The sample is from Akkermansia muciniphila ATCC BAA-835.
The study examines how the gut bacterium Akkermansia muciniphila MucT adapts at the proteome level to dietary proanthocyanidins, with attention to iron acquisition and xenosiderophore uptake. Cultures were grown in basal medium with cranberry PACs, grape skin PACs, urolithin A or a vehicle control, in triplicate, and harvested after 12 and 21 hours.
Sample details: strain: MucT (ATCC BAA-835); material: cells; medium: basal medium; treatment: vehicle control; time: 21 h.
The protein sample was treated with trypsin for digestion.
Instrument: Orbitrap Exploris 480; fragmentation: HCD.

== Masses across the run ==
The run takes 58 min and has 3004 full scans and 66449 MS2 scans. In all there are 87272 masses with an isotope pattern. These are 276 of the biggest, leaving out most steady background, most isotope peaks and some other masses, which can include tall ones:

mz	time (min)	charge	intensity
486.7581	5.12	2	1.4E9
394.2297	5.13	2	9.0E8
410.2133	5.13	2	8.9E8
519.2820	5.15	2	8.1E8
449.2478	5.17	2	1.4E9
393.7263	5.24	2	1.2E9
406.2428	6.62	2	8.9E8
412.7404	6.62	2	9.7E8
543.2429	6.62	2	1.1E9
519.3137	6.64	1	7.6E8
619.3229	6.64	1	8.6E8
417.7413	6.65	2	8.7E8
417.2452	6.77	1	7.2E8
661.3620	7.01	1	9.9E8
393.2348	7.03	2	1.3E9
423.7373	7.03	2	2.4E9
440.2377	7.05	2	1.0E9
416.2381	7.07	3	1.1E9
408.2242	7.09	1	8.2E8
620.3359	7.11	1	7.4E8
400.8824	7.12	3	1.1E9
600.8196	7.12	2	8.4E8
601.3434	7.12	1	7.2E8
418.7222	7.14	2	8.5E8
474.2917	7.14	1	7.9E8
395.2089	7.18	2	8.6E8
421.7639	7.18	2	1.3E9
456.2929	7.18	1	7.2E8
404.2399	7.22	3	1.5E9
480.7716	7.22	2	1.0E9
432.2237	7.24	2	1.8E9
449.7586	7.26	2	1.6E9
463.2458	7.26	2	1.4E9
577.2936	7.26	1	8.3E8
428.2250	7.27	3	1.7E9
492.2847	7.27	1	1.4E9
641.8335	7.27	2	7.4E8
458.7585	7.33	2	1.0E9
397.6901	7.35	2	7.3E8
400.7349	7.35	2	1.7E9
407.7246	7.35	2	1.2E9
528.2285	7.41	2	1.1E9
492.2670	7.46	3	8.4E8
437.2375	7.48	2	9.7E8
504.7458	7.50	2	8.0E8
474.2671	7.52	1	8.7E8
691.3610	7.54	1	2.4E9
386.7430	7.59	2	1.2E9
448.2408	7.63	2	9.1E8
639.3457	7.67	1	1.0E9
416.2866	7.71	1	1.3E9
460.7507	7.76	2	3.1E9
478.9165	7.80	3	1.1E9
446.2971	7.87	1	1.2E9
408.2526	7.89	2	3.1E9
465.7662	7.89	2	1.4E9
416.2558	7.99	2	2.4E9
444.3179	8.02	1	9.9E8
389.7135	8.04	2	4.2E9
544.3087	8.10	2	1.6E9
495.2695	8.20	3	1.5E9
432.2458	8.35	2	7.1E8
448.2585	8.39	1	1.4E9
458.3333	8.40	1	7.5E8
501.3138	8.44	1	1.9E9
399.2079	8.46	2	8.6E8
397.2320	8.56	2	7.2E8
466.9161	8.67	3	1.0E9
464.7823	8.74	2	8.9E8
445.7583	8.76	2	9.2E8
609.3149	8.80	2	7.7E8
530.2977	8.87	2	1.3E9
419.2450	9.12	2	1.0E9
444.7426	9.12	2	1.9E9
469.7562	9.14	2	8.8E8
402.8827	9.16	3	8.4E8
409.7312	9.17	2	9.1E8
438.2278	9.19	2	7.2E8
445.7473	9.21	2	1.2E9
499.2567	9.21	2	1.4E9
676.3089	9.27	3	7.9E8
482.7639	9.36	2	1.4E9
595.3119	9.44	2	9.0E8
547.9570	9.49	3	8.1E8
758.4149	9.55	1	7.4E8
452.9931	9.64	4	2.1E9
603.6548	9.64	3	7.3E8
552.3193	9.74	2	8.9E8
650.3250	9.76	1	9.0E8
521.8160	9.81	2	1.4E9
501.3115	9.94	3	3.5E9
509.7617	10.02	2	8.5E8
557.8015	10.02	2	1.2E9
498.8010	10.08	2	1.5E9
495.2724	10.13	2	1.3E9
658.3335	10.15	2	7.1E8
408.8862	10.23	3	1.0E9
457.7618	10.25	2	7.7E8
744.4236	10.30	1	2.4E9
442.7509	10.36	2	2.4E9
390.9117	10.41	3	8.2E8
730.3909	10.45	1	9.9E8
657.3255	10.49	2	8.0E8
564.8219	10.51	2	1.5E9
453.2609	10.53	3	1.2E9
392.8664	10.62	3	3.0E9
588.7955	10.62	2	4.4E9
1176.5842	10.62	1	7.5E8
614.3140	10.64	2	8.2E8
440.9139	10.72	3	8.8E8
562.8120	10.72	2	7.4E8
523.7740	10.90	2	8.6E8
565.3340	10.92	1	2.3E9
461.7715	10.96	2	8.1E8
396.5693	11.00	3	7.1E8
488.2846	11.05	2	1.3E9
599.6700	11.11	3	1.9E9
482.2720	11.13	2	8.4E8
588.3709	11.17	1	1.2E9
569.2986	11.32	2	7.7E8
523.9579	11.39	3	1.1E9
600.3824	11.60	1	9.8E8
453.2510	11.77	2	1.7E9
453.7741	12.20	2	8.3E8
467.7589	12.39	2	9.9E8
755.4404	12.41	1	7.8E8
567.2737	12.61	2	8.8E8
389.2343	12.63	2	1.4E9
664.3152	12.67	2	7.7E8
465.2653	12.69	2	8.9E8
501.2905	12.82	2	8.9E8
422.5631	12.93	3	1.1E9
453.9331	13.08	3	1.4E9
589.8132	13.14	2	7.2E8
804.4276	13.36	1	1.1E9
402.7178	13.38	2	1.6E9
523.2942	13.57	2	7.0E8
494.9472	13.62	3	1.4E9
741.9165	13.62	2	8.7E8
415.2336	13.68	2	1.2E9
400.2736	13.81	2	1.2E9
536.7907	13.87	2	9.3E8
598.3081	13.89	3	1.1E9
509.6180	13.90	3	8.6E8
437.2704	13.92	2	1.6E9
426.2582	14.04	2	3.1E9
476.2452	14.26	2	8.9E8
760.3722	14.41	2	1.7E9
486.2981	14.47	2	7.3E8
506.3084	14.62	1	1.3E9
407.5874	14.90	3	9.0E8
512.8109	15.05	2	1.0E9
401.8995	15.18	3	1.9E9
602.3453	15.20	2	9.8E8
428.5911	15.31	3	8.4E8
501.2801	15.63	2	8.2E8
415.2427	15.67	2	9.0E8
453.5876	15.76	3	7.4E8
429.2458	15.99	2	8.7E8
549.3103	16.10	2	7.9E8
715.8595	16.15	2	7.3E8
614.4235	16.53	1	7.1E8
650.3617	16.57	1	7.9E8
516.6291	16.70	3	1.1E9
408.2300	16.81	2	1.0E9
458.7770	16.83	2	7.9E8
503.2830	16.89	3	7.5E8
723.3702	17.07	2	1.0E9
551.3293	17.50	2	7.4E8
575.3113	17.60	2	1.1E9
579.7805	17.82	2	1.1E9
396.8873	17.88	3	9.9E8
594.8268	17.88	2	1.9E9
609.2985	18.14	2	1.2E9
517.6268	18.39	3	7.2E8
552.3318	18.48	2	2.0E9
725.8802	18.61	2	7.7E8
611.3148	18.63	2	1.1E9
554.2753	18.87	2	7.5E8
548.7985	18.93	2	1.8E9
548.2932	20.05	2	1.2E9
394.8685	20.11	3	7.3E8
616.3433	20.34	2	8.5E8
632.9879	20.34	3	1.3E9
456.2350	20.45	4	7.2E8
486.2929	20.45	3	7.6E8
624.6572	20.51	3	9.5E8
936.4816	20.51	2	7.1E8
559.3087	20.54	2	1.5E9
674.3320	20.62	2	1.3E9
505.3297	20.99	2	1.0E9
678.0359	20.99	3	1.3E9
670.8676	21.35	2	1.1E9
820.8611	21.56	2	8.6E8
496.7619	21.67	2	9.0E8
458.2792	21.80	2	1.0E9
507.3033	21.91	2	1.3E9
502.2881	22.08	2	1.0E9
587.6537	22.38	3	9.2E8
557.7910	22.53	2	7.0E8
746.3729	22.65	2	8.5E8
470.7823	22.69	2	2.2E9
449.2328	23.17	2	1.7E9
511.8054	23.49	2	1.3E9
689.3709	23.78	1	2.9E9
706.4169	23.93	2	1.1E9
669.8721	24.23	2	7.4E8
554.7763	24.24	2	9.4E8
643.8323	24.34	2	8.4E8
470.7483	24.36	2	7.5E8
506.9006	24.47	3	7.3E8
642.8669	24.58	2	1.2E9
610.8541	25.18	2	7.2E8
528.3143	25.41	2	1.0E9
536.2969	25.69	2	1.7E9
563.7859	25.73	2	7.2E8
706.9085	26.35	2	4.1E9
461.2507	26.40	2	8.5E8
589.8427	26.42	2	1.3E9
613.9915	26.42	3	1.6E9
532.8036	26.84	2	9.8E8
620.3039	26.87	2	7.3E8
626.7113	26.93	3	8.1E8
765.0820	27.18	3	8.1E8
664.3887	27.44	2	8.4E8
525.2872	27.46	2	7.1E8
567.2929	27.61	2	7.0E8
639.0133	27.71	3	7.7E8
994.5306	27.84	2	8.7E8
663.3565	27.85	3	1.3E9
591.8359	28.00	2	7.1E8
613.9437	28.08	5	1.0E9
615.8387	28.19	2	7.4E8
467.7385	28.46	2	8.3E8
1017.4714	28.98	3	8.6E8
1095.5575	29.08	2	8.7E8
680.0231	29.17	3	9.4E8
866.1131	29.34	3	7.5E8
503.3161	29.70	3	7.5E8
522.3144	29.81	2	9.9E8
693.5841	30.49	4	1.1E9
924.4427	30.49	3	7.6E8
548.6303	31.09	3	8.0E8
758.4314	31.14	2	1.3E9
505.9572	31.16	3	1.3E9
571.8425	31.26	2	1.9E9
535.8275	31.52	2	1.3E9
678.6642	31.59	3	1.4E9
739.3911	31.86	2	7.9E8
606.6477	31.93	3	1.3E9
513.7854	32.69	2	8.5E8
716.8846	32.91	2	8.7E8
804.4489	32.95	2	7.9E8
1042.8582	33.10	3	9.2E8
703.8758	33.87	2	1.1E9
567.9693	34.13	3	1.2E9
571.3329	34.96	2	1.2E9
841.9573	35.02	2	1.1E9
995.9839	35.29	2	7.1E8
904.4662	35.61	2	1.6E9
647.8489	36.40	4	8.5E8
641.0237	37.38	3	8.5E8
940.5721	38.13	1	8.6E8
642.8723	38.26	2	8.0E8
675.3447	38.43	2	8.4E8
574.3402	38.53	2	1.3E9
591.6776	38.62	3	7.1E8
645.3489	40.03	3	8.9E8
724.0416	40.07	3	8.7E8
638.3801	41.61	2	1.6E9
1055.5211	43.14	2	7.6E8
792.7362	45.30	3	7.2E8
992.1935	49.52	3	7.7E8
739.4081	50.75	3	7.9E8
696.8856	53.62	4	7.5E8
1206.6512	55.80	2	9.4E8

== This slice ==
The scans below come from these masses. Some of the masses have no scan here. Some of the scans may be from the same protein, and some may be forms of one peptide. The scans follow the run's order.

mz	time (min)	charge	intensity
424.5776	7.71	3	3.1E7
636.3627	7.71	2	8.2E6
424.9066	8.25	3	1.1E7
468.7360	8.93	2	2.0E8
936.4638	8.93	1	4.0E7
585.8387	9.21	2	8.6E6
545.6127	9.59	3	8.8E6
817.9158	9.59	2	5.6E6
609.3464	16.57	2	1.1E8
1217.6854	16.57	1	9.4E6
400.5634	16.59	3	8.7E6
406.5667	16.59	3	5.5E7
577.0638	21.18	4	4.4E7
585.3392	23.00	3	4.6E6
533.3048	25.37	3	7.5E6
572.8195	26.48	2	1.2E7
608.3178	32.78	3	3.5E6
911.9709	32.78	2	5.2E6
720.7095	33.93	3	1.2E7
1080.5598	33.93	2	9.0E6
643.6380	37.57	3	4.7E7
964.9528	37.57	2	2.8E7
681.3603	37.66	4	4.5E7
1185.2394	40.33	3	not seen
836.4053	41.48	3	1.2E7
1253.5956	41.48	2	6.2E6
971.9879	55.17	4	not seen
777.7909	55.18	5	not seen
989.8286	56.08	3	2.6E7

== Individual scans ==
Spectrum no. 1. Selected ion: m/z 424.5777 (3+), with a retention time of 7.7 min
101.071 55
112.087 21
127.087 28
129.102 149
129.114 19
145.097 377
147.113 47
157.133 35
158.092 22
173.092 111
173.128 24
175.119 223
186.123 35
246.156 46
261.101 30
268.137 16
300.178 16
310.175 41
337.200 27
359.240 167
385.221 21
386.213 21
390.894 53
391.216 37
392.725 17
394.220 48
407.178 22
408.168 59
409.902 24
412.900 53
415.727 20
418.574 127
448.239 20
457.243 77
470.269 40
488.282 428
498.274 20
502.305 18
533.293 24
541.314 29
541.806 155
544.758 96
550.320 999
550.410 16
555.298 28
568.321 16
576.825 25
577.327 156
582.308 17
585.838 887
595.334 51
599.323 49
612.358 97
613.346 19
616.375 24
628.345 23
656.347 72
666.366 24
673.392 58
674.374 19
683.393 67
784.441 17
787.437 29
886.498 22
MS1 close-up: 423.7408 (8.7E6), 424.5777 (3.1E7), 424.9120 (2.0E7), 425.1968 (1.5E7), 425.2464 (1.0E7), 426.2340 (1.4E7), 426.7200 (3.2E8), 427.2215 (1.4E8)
Annotated peaks: 550.320 = y10(2+), 585.838 = y11(2+), 488.282 = y4, 145.097 = a2, 175.119 = y1, 359.240 = y3, 577.327 = y11-NH3(2+), 541.806 = y10-NH3(2+), 418.574 = p-H2O(3+), 173.092 = b2, 457.243 = b9(2+), 656.347 = b7, 673.392 = y6, 390.894 = y11(3+), 599.323 = b6, 394.220 = y7(2+), 246.156 = y2, 470.269 = y4-H2O, 186.123 = internal GK, 541.314 = y10-H2O(2+), 787.437 = y7, 337.200 = y6(2+), 576.825 = y11-H2O(2+), 616.375 = y5, 158.092 = y1-NH3, 886.498 = y8, 385.221 = y7-H2O(2+), 386.213 = b4, 112.087 = imm. R-NH3, 448.239 = b9-H2O(2+), 129.114 = imm. R, 784.441 = b8, 392.725 = b8(2+), 300.178 = y5-NH3(2+)
Proposed sequence: TAGRVNGKELAR
ID confidence: firm
From: GatB/YqeY domain protein (Amuc_0067, B2ULC3)

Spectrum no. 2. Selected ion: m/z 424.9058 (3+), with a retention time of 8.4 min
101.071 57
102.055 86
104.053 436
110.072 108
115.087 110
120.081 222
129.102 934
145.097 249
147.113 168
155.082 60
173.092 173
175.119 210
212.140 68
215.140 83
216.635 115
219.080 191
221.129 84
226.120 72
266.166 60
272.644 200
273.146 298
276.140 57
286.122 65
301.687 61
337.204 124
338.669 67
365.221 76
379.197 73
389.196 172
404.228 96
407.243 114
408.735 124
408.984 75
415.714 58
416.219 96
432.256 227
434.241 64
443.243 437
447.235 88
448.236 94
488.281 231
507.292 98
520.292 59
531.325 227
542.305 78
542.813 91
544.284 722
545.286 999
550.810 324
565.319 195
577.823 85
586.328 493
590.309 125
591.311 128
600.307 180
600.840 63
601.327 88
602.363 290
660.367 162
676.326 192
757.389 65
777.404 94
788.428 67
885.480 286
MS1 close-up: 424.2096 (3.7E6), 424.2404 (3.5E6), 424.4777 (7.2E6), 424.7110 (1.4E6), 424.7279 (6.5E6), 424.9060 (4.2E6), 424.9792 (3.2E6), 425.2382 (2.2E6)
Against scan 1, this peptide measures about 0.98 Da heavier. Shared peaks include scan 1's b2, y1, y4 and y6(2+). Moved by the same mass, divided by the ion's charge: that scan's b6 to 600.307, y7 to 788.428, y10(2+) to 550.810, y11(2+) to 586.328.
Annotated peaks: 586.328 = y11(2+), 550.810 = y10(2+), 145.097 = a2, 488.281 = y4, 175.119 = y1, 600.307 = b6, 173.092 = b2, 337.204 = y6(2+), 102.055 = imm. E, 577.823 = y11-NH3(2+), 542.305 = y10-NH3(2+), 788.428 = y7, 155.082 = b2-H2O
Proposed sequence: TAGRVN[Deamidated]GKELAR
ID confidence: firm
From: GatB/YqeY domain protein (Amuc_0067, B2ULC3)

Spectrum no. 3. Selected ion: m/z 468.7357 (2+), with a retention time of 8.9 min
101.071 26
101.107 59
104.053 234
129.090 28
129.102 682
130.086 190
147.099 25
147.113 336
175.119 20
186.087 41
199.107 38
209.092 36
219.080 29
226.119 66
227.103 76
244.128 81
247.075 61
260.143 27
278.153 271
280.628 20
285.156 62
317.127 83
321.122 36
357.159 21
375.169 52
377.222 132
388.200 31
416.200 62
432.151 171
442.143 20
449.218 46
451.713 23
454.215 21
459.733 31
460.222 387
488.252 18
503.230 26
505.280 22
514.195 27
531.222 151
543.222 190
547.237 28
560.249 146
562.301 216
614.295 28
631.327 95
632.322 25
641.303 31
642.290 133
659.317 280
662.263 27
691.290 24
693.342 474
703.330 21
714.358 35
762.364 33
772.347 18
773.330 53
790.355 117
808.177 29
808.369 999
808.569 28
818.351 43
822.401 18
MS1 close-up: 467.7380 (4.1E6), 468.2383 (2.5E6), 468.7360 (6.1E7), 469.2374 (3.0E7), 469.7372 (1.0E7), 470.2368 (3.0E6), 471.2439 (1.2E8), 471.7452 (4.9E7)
Annotated peaks: 808.369 = y7, 129.102 = y1-H2O, 693.342 = y6, 460.222 = p-NH3(2+), 147.113 = y1, 659.317 = b6, 278.153 = y2, 104.053 = imm. M, 562.301 = y5, 543.222 = b5-NH3, 130.086 = y1-NH3, 432.151 = internal DMGQ, 560.249 = b5, 642.290 = b6-NH3, 377.222 = y3, 790.355 = b7, 631.327 = a6, 317.127 = internal MGQ, 244.128 = b2, 227.103 = b2-NH3, 226.119 = b2-H2O, 285.156 = internal GQV, 247.075 = internal DM, 101.107 = a1, 773.330 = b7-NH3, 375.169 = b3, 186.087 = internal GQ, 762.364 = a7, 641.303 = b6-H2O, 459.733 = p-H2O(2+), 219.080 = internal DM-CO, 260.143 = y2-H2O, 101.071 = imm. Q, 505.280 = y4, 357.159 = b3-H2O, 280.628 = b5(2+), 488.252 = y4-NH3, 772.347 = b7-H2O
Proposed sequence: KDMGQVMK
ID confidence: firm
From: GatB/YqeY domain protein (Amuc_0067, B2ULC3)

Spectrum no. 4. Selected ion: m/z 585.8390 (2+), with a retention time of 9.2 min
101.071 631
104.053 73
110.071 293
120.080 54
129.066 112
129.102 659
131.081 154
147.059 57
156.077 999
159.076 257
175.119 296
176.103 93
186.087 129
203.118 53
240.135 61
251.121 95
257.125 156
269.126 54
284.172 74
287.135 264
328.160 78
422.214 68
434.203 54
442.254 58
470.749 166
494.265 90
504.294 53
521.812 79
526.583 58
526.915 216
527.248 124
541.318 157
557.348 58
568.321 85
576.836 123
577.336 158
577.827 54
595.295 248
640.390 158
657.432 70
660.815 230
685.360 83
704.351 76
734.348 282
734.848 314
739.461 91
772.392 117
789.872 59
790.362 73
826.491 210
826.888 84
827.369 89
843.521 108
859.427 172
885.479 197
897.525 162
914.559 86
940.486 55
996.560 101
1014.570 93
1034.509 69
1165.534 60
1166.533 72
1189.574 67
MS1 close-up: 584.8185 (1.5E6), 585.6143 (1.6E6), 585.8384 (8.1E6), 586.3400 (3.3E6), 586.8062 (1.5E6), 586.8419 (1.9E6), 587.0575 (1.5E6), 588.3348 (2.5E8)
Annotated peaks: 101.071 = a2, 175.119 = y1, 287.135 = internal QAS, 826.491 = y7-NH3, 897.525 = y8-NH3, 577.336 = p-NH3(2+), 640.390 = y5-NH3, 541.318 = y4-NH3, 257.125 = b3, 576.836 = p-H2O(2+), 129.066 = b2, 843.521 = y7, 996.560 = b10, 739.461 = y6-NH3, 914.559 = y8, 521.812 = y9(2+), 328.160 = b4, 442.254 = y3-NH3, 269.126 = internal QAS-H2O
Proposed sequence: GAQASVVVQRR
ID confidence: good
From: PDZ domain-containing protein (Amuc_0119, B2ULS0)

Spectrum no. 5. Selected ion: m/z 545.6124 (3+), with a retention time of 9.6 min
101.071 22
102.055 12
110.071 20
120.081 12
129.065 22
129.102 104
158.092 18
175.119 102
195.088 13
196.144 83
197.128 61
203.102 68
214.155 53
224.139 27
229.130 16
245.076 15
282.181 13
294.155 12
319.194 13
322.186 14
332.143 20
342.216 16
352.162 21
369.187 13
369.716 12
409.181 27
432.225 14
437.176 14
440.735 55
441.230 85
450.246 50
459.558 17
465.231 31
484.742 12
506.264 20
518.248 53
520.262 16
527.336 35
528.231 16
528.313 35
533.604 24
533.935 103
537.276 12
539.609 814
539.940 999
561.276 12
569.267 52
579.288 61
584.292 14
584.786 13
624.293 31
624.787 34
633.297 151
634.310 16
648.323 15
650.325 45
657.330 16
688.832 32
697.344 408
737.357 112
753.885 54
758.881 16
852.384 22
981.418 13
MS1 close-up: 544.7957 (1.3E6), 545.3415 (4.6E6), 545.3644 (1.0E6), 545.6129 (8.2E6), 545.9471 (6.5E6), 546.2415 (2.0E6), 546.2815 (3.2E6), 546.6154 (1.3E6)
Annotated peaks: 539.940 = p-NH3(3+), 539.609 = p-H2O(3+), 697.344 = y11(2+), 633.297 = y10(2+), 737.357 = y6, 175.119 = y1, 441.230 = b7-NH3(2+), 579.288 = y4, 440.735 = b7-H2O(2+), 753.885 = y12(2+), 214.155 = a2, 569.267 = y9(2+), 450.246 = y3, 650.325 = y5, 624.787 = y10-NH3(2+), 688.832 = y11-NH3(2+), 624.293 = y10-H2O(2+), 465.231 = y11(3+), 224.139 = b2-H2O, 852.384 = y7, 101.071 = a1, 158.092 = y1-NH3, 520.262 = b9-NH3(2+), 657.330 = b11(2+), 245.076 = internal ED, 648.323 = b11-H2O(2+), 584.292 = b10-H2O(2+), 322.186 = y2, 981.418 = y8, 584.786 = b10-NH3(2+), 319.194 = b5-NH3(2+), 102.055 = imm. E, 561.276 = y4-H2O, 120.081 = imm. F, 484.742 = b8-NH3(2+)
Proposed sequence: QIKQREDSAEQFR
ID confidence: firm
From: GatB/YqeY domain protein (Amuc_0067, B2ULC3)

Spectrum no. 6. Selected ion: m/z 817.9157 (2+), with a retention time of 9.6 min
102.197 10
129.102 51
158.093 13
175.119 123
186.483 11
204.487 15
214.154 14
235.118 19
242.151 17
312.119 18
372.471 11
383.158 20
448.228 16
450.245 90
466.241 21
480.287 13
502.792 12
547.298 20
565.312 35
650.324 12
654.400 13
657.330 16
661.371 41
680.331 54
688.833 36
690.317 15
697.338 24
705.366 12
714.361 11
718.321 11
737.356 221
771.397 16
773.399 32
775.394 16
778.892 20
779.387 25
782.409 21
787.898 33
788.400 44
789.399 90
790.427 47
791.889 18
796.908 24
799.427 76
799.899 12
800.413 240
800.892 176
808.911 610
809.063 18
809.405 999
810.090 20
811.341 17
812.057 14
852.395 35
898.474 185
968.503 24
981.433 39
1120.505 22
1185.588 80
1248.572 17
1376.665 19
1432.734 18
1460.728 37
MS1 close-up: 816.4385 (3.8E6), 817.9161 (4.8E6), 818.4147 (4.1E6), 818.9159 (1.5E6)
The same neutral mass as scan 5, at another charge and at about the same time. Shared peaks include that scan's b11(2+), y1, y3, y5, y6, y7, y8 and y11(2+).
Annotated peaks: 809.405 = p-NH3(2+), 808.911 = p-H2O(2+), 737.356 = y6, 898.474 = b7, 175.119 = y1, 450.245 = y3, 1185.588 = b10, 981.433 = y8, 1460.728 = b12, 688.833 = y11-NH3(2+), 852.395 = y7, 697.338 = y11(2+), 1120.505 = y9-NH3, 1376.665 = y11-NH3, 1248.572 = y10-NH3, 242.151 = b2, 657.330 = b11(2+), 214.154 = a2, 158.093 = y1-NH3, 654.400 = b5, 480.287 = b4-H2O, 650.324 = y5
Proposed sequence: QIKQREDSAEQFR
ID confidence: firm
From: GatB/YqeY domain protein (Amuc_0067, B2ULC3)

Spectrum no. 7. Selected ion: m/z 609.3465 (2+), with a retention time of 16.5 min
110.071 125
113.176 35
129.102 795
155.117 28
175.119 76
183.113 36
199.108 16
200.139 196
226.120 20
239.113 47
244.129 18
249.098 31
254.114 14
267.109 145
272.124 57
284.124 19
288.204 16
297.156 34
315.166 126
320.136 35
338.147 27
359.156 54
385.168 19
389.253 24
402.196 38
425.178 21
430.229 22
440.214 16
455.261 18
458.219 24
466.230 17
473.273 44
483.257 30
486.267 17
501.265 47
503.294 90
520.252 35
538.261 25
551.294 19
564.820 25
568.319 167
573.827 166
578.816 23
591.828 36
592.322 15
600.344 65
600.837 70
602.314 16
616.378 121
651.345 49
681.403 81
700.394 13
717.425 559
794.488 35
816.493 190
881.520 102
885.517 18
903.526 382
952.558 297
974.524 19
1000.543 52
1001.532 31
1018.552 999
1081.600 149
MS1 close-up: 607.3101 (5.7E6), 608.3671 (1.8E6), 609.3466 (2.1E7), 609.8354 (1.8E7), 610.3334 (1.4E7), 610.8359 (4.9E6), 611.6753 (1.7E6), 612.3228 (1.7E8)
Annotated peaks: 1018.552 = y9, 717.425 = y6, 903.526 = y8, 200.139 = b2, 816.493 = y7, 573.827 = y10(2+), 315.166 = b3, 616.378 = y5, 503.294 = y4, 175.119 = y1, 600.837 = p-NH3(2+), 600.344 = p-H2O(2+), 1000.543 = y9-H2O, 501.265 = b5, 473.273 = a5, 402.196 = b4, 183.113 = b2-NH3, 297.156 = b3-H2O, 1001.532 = y9-NH3, 483.257 = b5-H2O, 564.820 = y10-H2O(2+), 389.253 = y3, 430.229 = internal KDSV, 385.168 = b4-NH3, 885.517 = y8-H2O, 244.129 = internal KD, 486.267 = y4-NH3, 288.204 = y2, 602.314 = b6, 700.394 = y6-NH3
Proposed sequence: AKDSVTLNTLR
ID confidence: firm
From: GatB/YqeY domain protein (Amuc_0067, B2ULC3)
Further peaks fit a co-eluting peptide: HEASILPGPAAR [z=2] - 267.109 = b2, 338.147 = b3, 425.178 = b4, 538.261 = b5, 568.319 = y6, 651.345 = b6, 681.403 = y7, 794.488 = y8, 881.520 = y9, 952.558 = y10, 1081.600 = y11

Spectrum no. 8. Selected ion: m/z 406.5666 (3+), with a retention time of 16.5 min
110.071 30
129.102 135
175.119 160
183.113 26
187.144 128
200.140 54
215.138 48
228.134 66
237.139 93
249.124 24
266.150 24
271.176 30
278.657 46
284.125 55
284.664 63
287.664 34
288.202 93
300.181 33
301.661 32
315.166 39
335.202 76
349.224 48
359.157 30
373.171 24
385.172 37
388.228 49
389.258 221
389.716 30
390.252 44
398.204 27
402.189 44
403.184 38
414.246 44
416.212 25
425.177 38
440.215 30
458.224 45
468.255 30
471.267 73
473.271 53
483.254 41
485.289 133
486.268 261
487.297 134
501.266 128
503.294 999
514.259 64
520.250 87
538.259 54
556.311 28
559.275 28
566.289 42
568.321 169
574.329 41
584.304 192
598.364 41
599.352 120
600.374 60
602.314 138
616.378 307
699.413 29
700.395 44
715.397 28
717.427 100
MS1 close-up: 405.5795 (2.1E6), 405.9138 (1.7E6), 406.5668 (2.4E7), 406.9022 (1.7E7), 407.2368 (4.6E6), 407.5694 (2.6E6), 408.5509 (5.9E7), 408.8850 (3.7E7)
Same neutral mass as scan 7, in a different charge state and at about the same time. Shared peaks include scan 7's b3, b5, b6, y1, y2, y4, y5 and y6.
Annotated peaks: 503.294 = y4, 616.378 = y5, 486.268 = y4-NH3, 584.304 = b6-H2O, 175.119 = y1, 602.314 = b6, 187.144 = internal TL-CO, 501.266 = b5, 599.352 = y5-NH3, 717.427 = y6, 288.202 = y2, 228.134 = internal LN, 200.140 = b2, 473.271 = a5, 215.138 = internal TL, 700.395 = y6-NH3, 483.254 = b5-H2O, 598.364 = y5-H2O, 315.166 = b3, 403.184 = internal DSVT, 385.172 = b4-NH3, 300.181 = y5-NH3(2+), 301.661 = b6(2+), 271.176 = y2-NH3, 699.413 = y6-H2O, 715.397 = b7, 183.113 = b2-NH3
Proposed sequence: AKDSVTLNTLR
ID confidence: firm
From: GatB/YqeY domain protein (Amuc_0067, B2ULC3)
Further peaks fit a co-eluting peptide: HEASILPGPAAR [z=3] - 414.246 = y4, 425.177 = b4, 471.267 = y5, 538.259 = b5, 568.321 = y6

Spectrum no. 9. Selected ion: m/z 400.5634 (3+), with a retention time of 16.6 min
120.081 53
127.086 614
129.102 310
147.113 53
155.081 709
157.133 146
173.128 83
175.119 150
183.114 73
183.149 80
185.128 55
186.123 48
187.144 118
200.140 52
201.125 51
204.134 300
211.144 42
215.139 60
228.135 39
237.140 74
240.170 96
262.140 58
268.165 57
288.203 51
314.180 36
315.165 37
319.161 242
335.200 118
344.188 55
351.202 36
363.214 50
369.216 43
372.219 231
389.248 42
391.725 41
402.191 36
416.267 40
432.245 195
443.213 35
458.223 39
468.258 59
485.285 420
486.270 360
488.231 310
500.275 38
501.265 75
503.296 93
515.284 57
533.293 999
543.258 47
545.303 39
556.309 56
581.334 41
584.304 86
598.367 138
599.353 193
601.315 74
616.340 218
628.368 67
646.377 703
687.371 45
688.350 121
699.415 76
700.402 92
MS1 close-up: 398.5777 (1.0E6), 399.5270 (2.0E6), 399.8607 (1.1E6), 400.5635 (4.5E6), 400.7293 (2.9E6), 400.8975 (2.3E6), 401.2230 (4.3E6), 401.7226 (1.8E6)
Annotated peaks: -
Proposed sequence: unknown

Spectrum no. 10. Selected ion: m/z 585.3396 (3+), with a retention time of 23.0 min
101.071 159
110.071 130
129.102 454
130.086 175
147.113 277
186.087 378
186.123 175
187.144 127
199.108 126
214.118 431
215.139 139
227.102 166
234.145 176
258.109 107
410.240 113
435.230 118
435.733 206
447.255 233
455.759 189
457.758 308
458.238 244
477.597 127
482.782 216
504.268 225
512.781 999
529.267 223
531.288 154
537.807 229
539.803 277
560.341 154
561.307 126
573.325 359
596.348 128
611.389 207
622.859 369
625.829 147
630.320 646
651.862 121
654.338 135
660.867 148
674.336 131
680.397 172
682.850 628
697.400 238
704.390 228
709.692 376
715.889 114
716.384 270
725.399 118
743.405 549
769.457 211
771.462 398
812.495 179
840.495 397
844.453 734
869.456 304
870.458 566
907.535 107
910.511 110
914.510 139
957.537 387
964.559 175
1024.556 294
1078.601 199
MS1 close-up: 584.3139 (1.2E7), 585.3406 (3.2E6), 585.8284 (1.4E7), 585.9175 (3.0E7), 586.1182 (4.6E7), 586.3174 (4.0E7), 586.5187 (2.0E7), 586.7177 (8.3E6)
Annotated peaks: 512.781 = y10-H2O(2+), 129.102 = y1-H2O, 840.495 = b8, 622.859 = b12(2+), 573.325 = b11(2+), 457.758 = y8(2+), 1024.556 = y10-H2O, 147.113 = y1, 537.807 = b10(2+), 704.390 = b13(2+), 769.457 = b7, 611.389 = b5, 812.495 = a8, 234.145 = y2, 130.086 = y1-NH3, 680.397 = y6, 914.510 = y8, 110.071 = imm. H
Proposed sequence: RIILDTGAPHAVYISK
ID confidence: firm
From: PDZ domain-containing protein (Amuc_0119, B2ULS0)
Further peaks fit a co-eluting peptide: KAVRPTEQNPEGGIQEINGPIHISNVK [z=5] - 447.255 = y4, 560.341 = y5, 697.400 = y6, 907.535 = y8, 910.511 = b8, 964.559 = y9, 1078.601 = y10

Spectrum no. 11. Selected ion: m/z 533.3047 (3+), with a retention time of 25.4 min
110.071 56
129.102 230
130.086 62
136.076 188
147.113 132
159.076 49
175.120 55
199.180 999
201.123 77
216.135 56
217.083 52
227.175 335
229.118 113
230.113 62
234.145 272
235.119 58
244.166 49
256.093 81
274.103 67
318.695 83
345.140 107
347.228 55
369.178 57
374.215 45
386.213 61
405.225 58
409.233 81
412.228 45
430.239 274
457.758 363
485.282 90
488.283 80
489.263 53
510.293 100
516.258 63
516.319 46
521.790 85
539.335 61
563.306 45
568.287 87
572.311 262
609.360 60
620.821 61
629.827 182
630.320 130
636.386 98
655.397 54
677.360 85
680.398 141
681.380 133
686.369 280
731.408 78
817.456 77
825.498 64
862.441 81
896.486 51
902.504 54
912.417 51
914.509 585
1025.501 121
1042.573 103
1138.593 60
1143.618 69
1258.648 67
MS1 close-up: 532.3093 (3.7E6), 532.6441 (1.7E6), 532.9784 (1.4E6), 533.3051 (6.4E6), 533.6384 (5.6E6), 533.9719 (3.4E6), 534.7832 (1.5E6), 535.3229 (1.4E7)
Compared with scan 10, the neutral mass is about 156.10 Da lighter. Shared peaks include that scan's y1, y2, y6, y8 and y8(2+).
Annotated peaks: 199.180 = a2, 914.509 = y8, 457.758 = y8(2+), 227.175 = b2, 686.369 = y13(2+), 234.145 = y2, 572.311 = y11(2+), 129.102 = y1-H2O, 136.076 = imm. Y, 629.827 = y12(2+), 680.398 = y6, 147.113 = y1, 229.118 = internal LD, 345.140 = internal DTGA, 1042.573 = y10, 510.293 = y4, 568.287 = internal PHAVY, 521.790 = y10(2+), 677.360 = y13-H2O(2+), 409.233 = y7(2+), 256.093 = internal DTG-H2O, 201.123 = internal IS, 817.456 = y7, 1143.618 = y11, 1258.648 = y12, 274.103 = internal DTG, 130.086 = y1-NH3, 230.113 = internal TGA, 620.821 = y12-H2O(2+), 609.360 = y5, 405.225 = internal PHAV, 235.119 = internal PH, 216.135 = y2-H2O, 110.071 = imm. H, 347.228 = y3, 217.083 = internal DT, 159.076 = internal TG, 563.306 = y11-H2O(2+)
Proposed sequence: IILDTGAPHAVYISK
ID confidence: firm
From: PDZ domain-containing protein (Amuc_0119, B2ULS0)

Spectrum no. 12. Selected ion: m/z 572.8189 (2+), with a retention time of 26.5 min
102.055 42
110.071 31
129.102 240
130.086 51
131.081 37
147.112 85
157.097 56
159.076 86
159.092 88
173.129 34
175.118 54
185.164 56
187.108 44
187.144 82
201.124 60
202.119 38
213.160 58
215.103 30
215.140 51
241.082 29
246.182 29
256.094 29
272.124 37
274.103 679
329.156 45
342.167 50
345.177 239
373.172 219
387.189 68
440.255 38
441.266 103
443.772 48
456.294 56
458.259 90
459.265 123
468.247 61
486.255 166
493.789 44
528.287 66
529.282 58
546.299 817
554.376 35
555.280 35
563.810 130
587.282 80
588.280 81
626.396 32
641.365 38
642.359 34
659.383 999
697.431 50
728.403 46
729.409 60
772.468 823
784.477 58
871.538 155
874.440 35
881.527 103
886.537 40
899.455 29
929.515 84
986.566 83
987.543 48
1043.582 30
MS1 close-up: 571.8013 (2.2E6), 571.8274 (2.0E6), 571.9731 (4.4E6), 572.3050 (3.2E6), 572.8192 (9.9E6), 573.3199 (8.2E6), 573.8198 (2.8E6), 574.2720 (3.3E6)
Annotated peaks: 659.383 = y6, 772.468 = y7, 546.299 = y5, 274.103 = b3, 345.177 = a4, 373.172 = b4, 486.255 = b5, 871.538 = y8, 563.810 = p-H2O(2+), 459.265 = y4, 458.259 = a5, 159.076 = b2, 986.566 = y9, 528.287 = y5-H2O, 468.247 = b5-H2O, 201.124 = internal IS, 213.160 = internal VL, 185.164 = internal VL-CO, 175.118 = y1, 329.156 = y3-NH3, 493.789 = y9(2+), 187.108 = internal DV-CO, 131.081 = a2, 272.124 = internal GDV, 173.129 = internal IS-CO, 642.359 = y6-NH3, 215.103 = internal DV, 1043.582 = y10, 256.094 = b3-H2O
Proposed sequence: TGDVLISINGR
ID confidence: firm
From: PDZ domain-containing protein (Amuc_0119, B2ULS0)

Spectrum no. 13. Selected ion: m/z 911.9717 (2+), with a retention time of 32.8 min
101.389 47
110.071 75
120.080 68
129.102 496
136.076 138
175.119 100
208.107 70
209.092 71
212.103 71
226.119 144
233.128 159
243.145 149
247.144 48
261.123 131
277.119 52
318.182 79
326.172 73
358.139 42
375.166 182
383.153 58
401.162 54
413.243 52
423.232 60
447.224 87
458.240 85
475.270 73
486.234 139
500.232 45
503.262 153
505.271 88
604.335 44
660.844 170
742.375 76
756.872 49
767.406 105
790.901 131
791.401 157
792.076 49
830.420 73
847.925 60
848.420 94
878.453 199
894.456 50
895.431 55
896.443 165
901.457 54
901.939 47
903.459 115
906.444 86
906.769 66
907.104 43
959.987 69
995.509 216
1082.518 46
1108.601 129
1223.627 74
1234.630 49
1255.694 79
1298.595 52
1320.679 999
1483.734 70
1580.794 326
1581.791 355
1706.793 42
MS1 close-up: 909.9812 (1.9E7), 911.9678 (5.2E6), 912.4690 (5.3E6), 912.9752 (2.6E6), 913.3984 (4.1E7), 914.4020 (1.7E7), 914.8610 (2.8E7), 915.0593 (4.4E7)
Annotated peaks: 1320.679 = y11, 1581.791 = y13 M+1, 1580.794 = y13, 995.509 = y8, 375.166 = internal NPY, 660.844 = y11(2+), 896.443 = y7, 233.128 = internal PY-CO, 791.401 = y13(2+) M+1, 503.262 = b4, 243.145 = b2, 226.119 = b2-NH3, 486.234 = b4-NH3, 136.076 = imm. Y, 790.901 = y13(2+), 261.123 = internal PY, 1108.601 = y9, 903.459 = p-NH3(2+), 767.406 = y6, 175.119 = y1, 848.420 = y14(2+) M+1, 505.271 = y4, 742.375 = y12(2+), 1223.627 = y10, 326.172 = internal PDL, 212.103 = internal NP, 1483.734 = y12, 847.925 = y14(2+), 604.335 = y5
Proposed sequence: KNPYPDLVEYVTTQR
ID confidence: firm
From: PDZ domain-containing protein (Amuc_0119, B2ULS0)

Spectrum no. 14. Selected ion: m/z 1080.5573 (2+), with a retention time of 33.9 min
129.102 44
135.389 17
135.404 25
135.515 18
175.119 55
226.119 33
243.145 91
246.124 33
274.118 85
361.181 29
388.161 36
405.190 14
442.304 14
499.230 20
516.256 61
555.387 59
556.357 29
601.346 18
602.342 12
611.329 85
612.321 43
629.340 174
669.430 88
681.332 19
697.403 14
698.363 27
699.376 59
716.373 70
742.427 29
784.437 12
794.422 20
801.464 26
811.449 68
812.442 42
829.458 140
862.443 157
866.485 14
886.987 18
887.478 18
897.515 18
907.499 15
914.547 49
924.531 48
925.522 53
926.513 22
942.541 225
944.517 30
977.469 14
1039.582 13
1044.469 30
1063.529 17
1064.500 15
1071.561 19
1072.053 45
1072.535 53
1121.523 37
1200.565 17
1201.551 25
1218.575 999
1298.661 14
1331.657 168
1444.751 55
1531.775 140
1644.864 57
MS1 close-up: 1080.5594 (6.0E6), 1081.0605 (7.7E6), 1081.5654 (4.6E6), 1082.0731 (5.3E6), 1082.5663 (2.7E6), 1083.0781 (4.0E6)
Annotated peaks: 1218.575 = y11, 942.541 = b8, 629.340 = b5, 1331.657 = y12, 862.443 = y7, 1531.775 = y14, 829.458 = b7, 243.145 = internal NK, 611.329 = b5-H2O, 274.118 = b2, 716.373 = b6, 811.449 = b7-H2O, 516.256 = b4, 699.376 = y6, 1644.864 = y15, 175.119 = y1, 1444.751 = y13, 925.522 = b8-NH3, 914.547 = a8, 924.531 = b8-H2O, 1072.053 = p-NH3(2+), 1121.523 = y10, 388.161 = b3, 226.119 = internal PQ, 246.124 = a2, 361.181 = y3, 698.363 = b6-H2O, 801.464 = a7, 1201.551 = y11-NH3, 499.230 = b4-NH3, 1071.561 = p-H2O(2+), 601.346 = a5, 886.987 = y16(2+), 1200.565 = y11-H2O, 1064.500 = y9, 977.469 = y8, 442.304 = internal KLSL
Proposed sequence: SWNKLSLIPGSDYPQIADR
ID confidence: firm
From: PDZ domain-containing protein (Amuc_0119, B2ULS0)

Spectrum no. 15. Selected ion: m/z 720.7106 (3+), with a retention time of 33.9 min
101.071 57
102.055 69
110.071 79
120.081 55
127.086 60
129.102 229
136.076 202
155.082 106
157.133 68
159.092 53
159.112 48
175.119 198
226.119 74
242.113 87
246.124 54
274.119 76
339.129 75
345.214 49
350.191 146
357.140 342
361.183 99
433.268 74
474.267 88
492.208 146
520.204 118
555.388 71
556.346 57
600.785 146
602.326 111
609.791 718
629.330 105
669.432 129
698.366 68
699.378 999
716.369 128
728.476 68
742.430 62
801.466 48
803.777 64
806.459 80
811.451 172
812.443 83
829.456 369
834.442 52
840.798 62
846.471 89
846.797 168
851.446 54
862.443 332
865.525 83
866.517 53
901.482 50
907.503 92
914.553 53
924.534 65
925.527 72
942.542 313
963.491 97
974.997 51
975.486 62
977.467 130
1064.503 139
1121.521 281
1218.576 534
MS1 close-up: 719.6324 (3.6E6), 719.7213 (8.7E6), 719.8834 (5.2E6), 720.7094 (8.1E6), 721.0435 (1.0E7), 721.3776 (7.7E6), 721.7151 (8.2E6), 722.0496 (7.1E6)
The same neutral mass as scan 14, at another charge and at about the same time. The peaks in common include scan 14's y1, y3, y6, y7, y8, y9, y10 and y11.
Annotated peaks: 699.378 = y6, 609.791 = y11(2+), 1218.576 = y11, 829.456 = b7, 357.140 = internal PGSD, 862.443 = y7, 942.542 = b8, 1121.521 = y10, 136.076 = imm. Y, 175.119 = y1, 811.451 = b7-H2O, 350.191 = y6(2+), 600.785 = y11-H2O(2+), 1064.503 = y9, 977.467 = y8, 716.369 = b6, 520.204 = internal PGSDY, 602.326 = y5, 155.082 = internal PG, 361.183 = y3, 474.267 = y4, 242.113 = internal PGS, 274.119 = b2, 226.119 = internal PQ, 698.366 = b6-H2O, 924.534 = b8-H2O, 127.086 = internal PG-CO, 101.071 = imm. Q, 246.124 = a2, 159.092 = imm. W, 801.466 = a7
Proposed sequence: SWNKLSLIPGSDYPQIADR
ID confidence: firm
From: PDZ domain-containing protein (Amuc_0119, B2ULS0)

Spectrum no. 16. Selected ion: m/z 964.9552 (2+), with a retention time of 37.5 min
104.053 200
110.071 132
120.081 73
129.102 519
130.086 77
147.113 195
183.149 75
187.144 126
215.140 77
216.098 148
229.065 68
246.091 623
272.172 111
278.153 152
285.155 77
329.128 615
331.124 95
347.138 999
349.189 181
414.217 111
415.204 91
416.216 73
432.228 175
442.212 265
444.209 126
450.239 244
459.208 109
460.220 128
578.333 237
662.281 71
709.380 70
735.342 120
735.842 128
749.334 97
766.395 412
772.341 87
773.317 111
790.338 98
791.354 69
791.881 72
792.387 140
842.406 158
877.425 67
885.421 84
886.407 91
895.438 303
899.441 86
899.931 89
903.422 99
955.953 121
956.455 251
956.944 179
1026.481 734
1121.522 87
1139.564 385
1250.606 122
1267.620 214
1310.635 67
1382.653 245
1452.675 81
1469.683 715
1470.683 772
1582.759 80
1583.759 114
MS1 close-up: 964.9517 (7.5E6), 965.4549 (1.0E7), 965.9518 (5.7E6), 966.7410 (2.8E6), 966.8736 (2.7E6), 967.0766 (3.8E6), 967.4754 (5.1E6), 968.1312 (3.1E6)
Annotated peaks: 347.138 = b3, 1470.683 = y13 M+1, 1026.481 = y9, 1469.683 = y13, 246.091 = b2, 329.128 = b3-H2O, 129.102 = y1-H2O, 766.395 = y7, 1139.564 = y10, 895.438 = y8, 442.212 = b4-H2O, 956.455 = p-H2O(2+) M+1, 1382.653 = y12, 450.239 = y4, 578.333 = y5, 1267.620 = y11, 104.053 = imm. M, 147.113 = y1, 349.189 = y3, 432.228 = y4-H2O, 842.406 = y15(2+), 278.153 = y2, 216.098 = internal NT, 735.842 = y13(2+) M+1, 460.220 = b4, 187.144 = internal TI-CO, 444.209 = internal ISDQ, 1250.606 = y11-NH3, 955.953 = p-H2O(2+), 735.342 = y13(2+), 1583.759 = y14 M+1, 773.317 = b7-NH3, 903.422 = b8, 790.338 = b7, 331.124 = internal SDQ, 886.407 = b8-NH3, 899.441 = y16(2+), 885.421 = b8-H2O, 1582.759 = y14, 130.086 = y1-NH3, 215.140 = internal TI, 416.216 = internal NTIS, 791.881 = y14(2+), 662.281 = b6, 709.380 = y6, 229.065 = b2-NH3, 877.425 = y8-H2O
Proposed sequence: MNTISDQIMEGMKTAMK
ID confidence: firm
From: GatB/YqeY domain protein (Amuc_0067, B2ULC3)

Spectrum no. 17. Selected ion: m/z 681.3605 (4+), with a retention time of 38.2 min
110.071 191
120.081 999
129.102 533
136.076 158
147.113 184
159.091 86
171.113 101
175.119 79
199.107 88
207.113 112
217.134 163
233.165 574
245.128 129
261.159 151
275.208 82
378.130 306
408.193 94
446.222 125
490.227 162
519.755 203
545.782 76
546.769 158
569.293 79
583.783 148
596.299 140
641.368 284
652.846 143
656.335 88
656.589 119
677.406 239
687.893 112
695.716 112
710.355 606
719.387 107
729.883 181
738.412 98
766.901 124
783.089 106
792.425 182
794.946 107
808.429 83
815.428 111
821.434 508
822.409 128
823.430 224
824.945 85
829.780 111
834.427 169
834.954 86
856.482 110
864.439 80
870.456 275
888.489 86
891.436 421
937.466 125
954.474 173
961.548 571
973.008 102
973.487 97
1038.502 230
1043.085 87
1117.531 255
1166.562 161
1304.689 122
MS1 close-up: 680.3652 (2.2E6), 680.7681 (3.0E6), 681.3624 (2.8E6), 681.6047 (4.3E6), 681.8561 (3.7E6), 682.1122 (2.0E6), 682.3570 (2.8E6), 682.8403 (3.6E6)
Annotated peaks: 120.081 = imm. F, 233.165 = a2, 961.548 = y16(2+), 129.102 = y1-H2O, 821.434 = y20(3+), 378.130 = internal FDD, 641.368 = y16(3+), 870.456 = y21(3+), 677.406 = y11(2+), 147.113 = y1, 792.425 = y13(2+), 136.076 = imm. Y, 261.159 = b2, 695.716 = y17(3+), 856.482 = y14(2+), 783.089 = y19(3+), 408.193 = internal FYP, 1043.085 = y17(2+), 159.091 = imm. W, 275.208 = y2, 569.293 = internal PLKDD
Proposed sequence: LFDDFYPLKDDGPNIRIEIWKK
ID confidence: good
From: DUF1573 domain-containing protein (Amuc_1824, B2UN31)

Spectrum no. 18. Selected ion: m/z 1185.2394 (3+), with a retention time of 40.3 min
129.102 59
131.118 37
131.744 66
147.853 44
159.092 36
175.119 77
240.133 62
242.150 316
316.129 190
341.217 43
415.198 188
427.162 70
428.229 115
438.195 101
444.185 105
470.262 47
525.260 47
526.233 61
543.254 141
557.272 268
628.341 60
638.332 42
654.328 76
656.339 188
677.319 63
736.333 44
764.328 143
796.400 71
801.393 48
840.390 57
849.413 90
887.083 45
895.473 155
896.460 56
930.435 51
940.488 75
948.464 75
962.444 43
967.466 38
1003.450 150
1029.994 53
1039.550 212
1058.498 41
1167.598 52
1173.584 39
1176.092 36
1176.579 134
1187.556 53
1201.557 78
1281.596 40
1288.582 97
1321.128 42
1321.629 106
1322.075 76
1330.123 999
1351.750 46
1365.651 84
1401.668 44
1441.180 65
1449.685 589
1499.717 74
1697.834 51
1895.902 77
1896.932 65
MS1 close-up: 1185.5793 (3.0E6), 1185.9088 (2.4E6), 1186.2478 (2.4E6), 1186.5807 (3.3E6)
Annotated peaks: 1330.123 = y23(2+), 1449.685 = y26(2+), 242.150 = b2, 557.272 = b4, 316.129 = internal WE, 415.198 = internal WEV, 656.339 = b5, 895.473 = b8, 543.254 = internal QWEV, 428.229 = b3, 1321.629 = y23-H2O(2+) M+1, 444.185 = internal QWE, 438.195 = internal PPAGD, 1288.582 = y10, 849.413 = y14(2+), 1365.651 = y24(2+), 175.119 = y1, 1895.902 = y16, 654.328 = y5, 948.464 = y16(2+), 1441.180 = y26-NH3(2+), 240.133 = internal PAA, 628.341 = a5, 1029.994 = y17(2+), 1187.556 = y9, 930.435 = y7, 1697.834 = y14, 801.393 = y6, 1401.668 = y11, 638.332 = b5-H2O, 1321.128 = y23-H2O(2+), 1058.498 = y8, 1281.596 = y22(2+), 159.092 = imm. W
Proposed sequence: IQWEVPAAPPAGDYYPTPQAITEQEFENHVR
ID confidence: firm
From: PDZ domain-containing protein (Amuc_0119, B2ULS0)

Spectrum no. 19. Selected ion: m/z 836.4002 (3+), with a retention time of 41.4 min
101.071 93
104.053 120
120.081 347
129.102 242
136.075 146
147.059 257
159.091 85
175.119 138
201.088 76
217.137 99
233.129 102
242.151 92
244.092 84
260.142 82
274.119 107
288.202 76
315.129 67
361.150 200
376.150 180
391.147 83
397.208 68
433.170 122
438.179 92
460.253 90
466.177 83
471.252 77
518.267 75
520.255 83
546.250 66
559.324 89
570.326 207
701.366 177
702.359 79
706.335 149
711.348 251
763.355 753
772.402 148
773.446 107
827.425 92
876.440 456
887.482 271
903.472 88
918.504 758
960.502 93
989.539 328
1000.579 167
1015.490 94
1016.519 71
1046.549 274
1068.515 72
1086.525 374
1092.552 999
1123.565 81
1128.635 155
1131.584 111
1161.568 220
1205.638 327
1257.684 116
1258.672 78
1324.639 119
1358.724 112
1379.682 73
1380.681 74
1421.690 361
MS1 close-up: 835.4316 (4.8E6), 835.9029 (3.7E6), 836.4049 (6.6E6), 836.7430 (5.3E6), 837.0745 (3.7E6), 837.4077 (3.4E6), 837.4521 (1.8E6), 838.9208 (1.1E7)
Annotated peaks: 763.355 = y6, 876.440 = y7, 1086.525 = b10, 1421.690 = y12, 120.081 = b2-H2O(2+), 1046.549 = y9, 711.348 = y12(2+), 1161.568 = y10, 570.326 = b5, 376.150 = internal PYD, 701.366 = b6, 706.335 = y5, 772.402 = b7, 136.075 = imm. Y, 175.119 = y1, 433.170 = internal PYDG, 104.053 = imm. M, 1324.639 = y11, 1015.490 = b9, 101.071 = imm. Q, 159.091 = imm. W, 244.092 = internal QD, 520.255 = y4, 471.252 = b4, 288.202 = y2, 1068.515 = y19(2+), 315.129 = internal ADQ
Proposed sequence: KQDVVMADQAPYDGLLGWECIR
ID confidence: good
From: PDZ domain-containing protein (Amuc_0119, B2ULS0)
Further peaks fit a co-eluting peptide: EALTEQLNTIVDAVR [z=2] - 201.088 = b2, 460.253 = y4, 559.324 = y5, 1000.579 = y9, 1128.635 = y10, 1257.684 = y11, 1358.724 = y12

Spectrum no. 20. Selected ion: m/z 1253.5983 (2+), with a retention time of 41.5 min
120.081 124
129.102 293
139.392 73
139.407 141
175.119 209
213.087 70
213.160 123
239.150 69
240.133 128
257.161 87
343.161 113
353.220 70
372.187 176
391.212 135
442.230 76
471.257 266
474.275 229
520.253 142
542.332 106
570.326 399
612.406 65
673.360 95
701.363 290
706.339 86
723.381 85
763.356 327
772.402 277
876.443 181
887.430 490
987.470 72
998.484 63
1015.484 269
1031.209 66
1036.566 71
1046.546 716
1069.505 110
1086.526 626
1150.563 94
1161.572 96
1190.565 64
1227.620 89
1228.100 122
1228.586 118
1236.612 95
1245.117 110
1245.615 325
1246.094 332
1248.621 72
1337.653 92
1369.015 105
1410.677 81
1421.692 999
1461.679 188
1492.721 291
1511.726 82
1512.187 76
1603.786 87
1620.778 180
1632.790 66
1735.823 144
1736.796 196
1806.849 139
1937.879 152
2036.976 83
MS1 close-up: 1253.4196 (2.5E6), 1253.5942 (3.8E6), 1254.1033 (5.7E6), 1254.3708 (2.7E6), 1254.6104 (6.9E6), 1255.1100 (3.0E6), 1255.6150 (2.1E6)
Annotated peaks: -
Proposed sequence: none found

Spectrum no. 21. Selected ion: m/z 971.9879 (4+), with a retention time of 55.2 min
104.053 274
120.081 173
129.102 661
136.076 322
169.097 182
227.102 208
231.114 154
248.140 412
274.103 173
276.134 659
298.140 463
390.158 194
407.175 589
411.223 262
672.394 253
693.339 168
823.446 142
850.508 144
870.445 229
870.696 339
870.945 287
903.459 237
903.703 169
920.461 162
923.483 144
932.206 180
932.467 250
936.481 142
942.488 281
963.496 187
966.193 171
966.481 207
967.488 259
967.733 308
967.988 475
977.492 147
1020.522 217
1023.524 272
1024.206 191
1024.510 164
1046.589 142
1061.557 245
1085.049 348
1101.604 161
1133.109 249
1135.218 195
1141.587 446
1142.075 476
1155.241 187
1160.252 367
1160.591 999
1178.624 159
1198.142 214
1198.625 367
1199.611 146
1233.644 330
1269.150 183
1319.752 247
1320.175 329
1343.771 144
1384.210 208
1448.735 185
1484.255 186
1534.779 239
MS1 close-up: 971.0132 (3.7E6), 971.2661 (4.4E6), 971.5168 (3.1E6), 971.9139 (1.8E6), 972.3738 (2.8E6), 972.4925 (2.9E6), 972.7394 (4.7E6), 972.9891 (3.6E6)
Annotated peaks: 1160.591 = y33(3+) M+1, 129.102 = y1-H2O, 276.134 = b2, 407.175 = b3, 967.988 = p-NH3(4+) M+1, 298.140 = internal PAE, 1141.587 = y21(2+), 248.140 = a2, 1160.252 = y33(3+), 1085.049 = y20(2+), 870.696 = y33(4+) M+1, 1233.644 = y23(2+), 967.733 = p-NH3(4+), 870.945 = y33(4+) M+2, 104.053 = imm. M, 1023.524 = y29(3+), 411.223 = internal PAEL, 967.488 = p-H2O(4+), 1534.779 = y29(2+), 870.445 = y33(4+), 1020.522 = y19(2+), 1198.142 = y22(2+), 1384.210 = y26(2+), 1484.255 = y28(2+), 1448.735 = y27(2+), 1269.150 = y24(2+), 120.081 = imm. F, 693.339 = y6, 920.461 = y17(2+), 936.481 = y8
Proposed sequence: QFMPAELTAEETAAILETVMKETGASAKKDMGQVMK
ID confidence: good
From: GatB/YqeY domain protein (Amuc_0067, B2ULC3)

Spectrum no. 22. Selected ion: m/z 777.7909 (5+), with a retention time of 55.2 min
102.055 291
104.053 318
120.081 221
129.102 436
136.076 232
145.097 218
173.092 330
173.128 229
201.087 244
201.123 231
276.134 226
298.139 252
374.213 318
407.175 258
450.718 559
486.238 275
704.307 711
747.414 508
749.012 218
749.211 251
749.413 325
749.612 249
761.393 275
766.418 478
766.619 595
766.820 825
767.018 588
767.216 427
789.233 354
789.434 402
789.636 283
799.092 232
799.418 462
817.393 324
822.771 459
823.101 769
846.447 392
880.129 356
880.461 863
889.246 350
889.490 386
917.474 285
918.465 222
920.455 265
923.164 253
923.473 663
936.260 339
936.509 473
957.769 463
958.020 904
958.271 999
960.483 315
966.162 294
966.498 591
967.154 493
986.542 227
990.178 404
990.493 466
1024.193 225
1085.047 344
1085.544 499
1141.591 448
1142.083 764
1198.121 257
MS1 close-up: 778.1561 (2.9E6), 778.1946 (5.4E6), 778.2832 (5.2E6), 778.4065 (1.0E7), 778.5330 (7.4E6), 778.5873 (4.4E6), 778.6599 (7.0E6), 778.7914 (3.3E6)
Same neutral mass as scan 21, at another charge and at about the same time. Recurring here: that scan's b2, b3, y17(2+), y20(2+), y21(2+) and y22(2+).
Annotated peaks: 880.461 = y25(3+) M+1, 823.101 = y23(3+) M+1, 704.307 = b6, 966.498 = y27(3+) M+1, 1085.544 = y20(2+) M+1, 822.771 = y23(3+), 1141.591 = y21(2+), 129.102 = y1-H2O, 846.447 = y24(3+), 880.129 = y25(3+), 1085.047 = y20(2+), 817.393 = b7, 104.053 = imm. M, 966.162 = y27(3+), 102.055 = imm. E, 761.393 = y21(3+), 920.455 = y17(2+), 407.175 = b3, 1198.121 = y22(2+), 298.139 = internal PAE, 799.092 = y22(3+), 276.134 = b2, 918.465 = y8-H2O, 120.081 = imm. F
Proposed sequence: QFMPAELTAEETAAILETVMKETGASAKKDMGQVMK
ID confidence: good
From: GatB/YqeY domain protein (Amuc_0067, B2ULC3)

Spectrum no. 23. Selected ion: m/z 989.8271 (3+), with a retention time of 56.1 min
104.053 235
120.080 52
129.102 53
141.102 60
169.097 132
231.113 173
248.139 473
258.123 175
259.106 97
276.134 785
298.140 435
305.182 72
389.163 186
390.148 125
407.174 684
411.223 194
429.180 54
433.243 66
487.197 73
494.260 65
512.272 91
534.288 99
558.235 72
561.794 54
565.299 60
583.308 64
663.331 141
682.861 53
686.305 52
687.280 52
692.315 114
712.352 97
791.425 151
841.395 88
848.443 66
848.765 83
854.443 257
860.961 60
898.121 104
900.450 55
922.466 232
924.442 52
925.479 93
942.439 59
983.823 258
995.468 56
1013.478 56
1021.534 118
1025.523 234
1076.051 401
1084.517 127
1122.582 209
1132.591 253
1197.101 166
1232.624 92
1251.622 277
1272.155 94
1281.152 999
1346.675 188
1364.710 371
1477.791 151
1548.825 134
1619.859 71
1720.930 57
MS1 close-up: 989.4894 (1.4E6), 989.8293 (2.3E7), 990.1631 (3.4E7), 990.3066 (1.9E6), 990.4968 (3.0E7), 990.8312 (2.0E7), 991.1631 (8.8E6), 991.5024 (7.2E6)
Against scan 22, the neutral mass is about 917.46 Da lighter. The peaks in common include scan 22's b2 and b3. Moved by the same mass, divided by the ion's charge: that scan's y21(2+) to 682.861 (y13(2+) here).
Annotated peaks: 1281.152 = y25(2+), 276.134 = b2, 407.174 = b3, 248.139 = a2, 298.140 = internal PAE, 1076.051 = y21(2+), 1364.710 = y13, 1251.622 = y12, 983.823 = p-H2O(3+), 854.443 = y25(3+), 1132.591 = y22(2+), 104.053 = imm. M, 1025.523 = y20(2+), 922.466 = y9, 1122.582 = y11, 411.223 = internal PAEL, 1346.675 = y26(2+), 389.163 = b3-H2O, 258.123 = b2-H2O, 1197.101 = y23(2+), 791.425 = y8, 1477.791 = y14, 663.331 = y7, 1548.825 = y15, 169.097 = internal PA, 390.148 = b3-NH3, 1021.534 = y10, 898.121 = y26(3+), 534.288 = y6, 259.106 = b2-NH3, 1272.155 = y25-H2O(2+), 925.479 = y18(2+), 1232.624 = y24(2+), 512.272 = internal PAELT, 487.197 = b4-NH3, 305.182 = y3, 558.235 = b5-NH3, 1619.859 = y16, 433.243 = y5, 583.308 = internal PAELTA, 141.102 = internal PA-CO, 860.961 = y17(2+), 1720.930 = y17, 429.180 = internal MPAE, 561.794 = y11(2+), 129.102 = y1-H2O, 682.861 = y13(2+), 120.080 = imm. F, 687.280 = b6-NH3
Proposed sequence: QFMPAELTAEETAAILETVMKETGASAK
ID confidence: firm
From: GatB/YqeY domain protein (Amuc_0067, B2ULC3)

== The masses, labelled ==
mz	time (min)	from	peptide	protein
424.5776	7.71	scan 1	TAGRVNGKELAR	GatB/YqeY domain protein (B2ULC3)
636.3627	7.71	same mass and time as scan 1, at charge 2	TAGRVNGKELAR	GatB/YqeY domain protein (B2ULC3)
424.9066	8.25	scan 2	TAGRVN[Deamidated]GKELAR	GatB/YqeY domain protein (B2ULC3)
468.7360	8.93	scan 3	KDMGQVMK	GatB/YqeY domain protein (B2ULC3)
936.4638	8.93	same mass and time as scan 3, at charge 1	KDMGQVMK	GatB/YqeY domain protein (B2ULC3)
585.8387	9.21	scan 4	GAQASVVVQRR	PDZ domain-containing protein (B2ULS0)
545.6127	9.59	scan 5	QIKQREDSAEQFR	GatB/YqeY domain protein (B2ULC3)
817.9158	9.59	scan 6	QIKQREDSAEQFR	GatB/YqeY domain protein (B2ULC3)
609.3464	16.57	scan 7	AKDSVTLNTLR	GatB/YqeY domain protein (B2ULC3)
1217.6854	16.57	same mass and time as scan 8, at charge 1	AKDSVTLNTLR	GatB/YqeY domain protein (B2ULC3)
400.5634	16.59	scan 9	unlabelled	-
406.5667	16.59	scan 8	AKDSVTLNTLR	GatB/YqeY domain protein (B2ULC3)
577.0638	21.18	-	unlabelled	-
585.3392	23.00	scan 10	RIILDTGAPHAVYISK	PDZ domain-containing protein (B2ULS0)
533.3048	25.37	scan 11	IILDTGAPHAVYISK	PDZ domain-containing protein (B2ULS0)
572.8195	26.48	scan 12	TGDVLISINGR	PDZ domain-containing protein (B2ULS0)
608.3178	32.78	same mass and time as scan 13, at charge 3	KNPYPDLVEYVTTQR	PDZ domain-containing protein (B2ULS0)
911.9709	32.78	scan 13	KNPYPDLVEYVTTQR	PDZ domain-containing protein (B2ULS0)
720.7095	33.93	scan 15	SWNKLSLIPGSDYPQIADR	PDZ domain-containing protein (B2ULS0)
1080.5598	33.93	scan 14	SWNKLSLIPGSDYPQIADR	PDZ domain-containing protein (B2ULS0)
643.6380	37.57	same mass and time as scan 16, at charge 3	MNTISDQIMEGMKTAMK	GatB/YqeY domain protein (B2ULC3)
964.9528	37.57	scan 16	MNTISDQIMEGMKTAMK	GatB/YqeY domain protein (B2ULC3)
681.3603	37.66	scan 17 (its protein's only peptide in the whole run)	LFDDFYPLKDDGPNIRIEIWKK	DUF1573 domain-containing protein (B2UN31) (rests on one peptide)
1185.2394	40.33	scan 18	IQWEVPAAPPAGDYYPTPQAITEQEFENHVR	PDZ domain-containing protein (B2ULS0)
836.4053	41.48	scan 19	KQDVVMADQAPYDGLLGWECIR	PDZ domain-containing protein (B2ULS0)
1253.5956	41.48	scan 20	unlabelled	-
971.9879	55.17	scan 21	QFMPAELTAEETAAILETVMKETGASAKKDMGQVMK	GatB/YqeY domain protein (B2ULC3)
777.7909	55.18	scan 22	QFMPAELTAEETAAILETVMKETGASAKKDMGQVMK	GatB/YqeY domain protein (B2ULC3)
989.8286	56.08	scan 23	QFMPAELTAEETAAILETVMKETGASAK	GatB/YqeY domain protein (B2ULC3)

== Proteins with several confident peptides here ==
- Scans 1, 2, 3, 5, 6, 7, 8, 16, 21, 22 and 23: 7 peptides of GatB/YqeY domain protein (Amuc_0067, B2ULC3). These scans cover residues 8-35, 67-79, 99-134 and 140-151 of its 158 residues.
- Scans 4, 10, 11, 12, 13, 14, 15, 18 and 19: 8 peptides of PDZ domain-containing protein (Amuc_0119, B2ULS0). These scans cover residues 103-124, 149-167, 171-186, 325-361 and 367-397 of its 439 residues.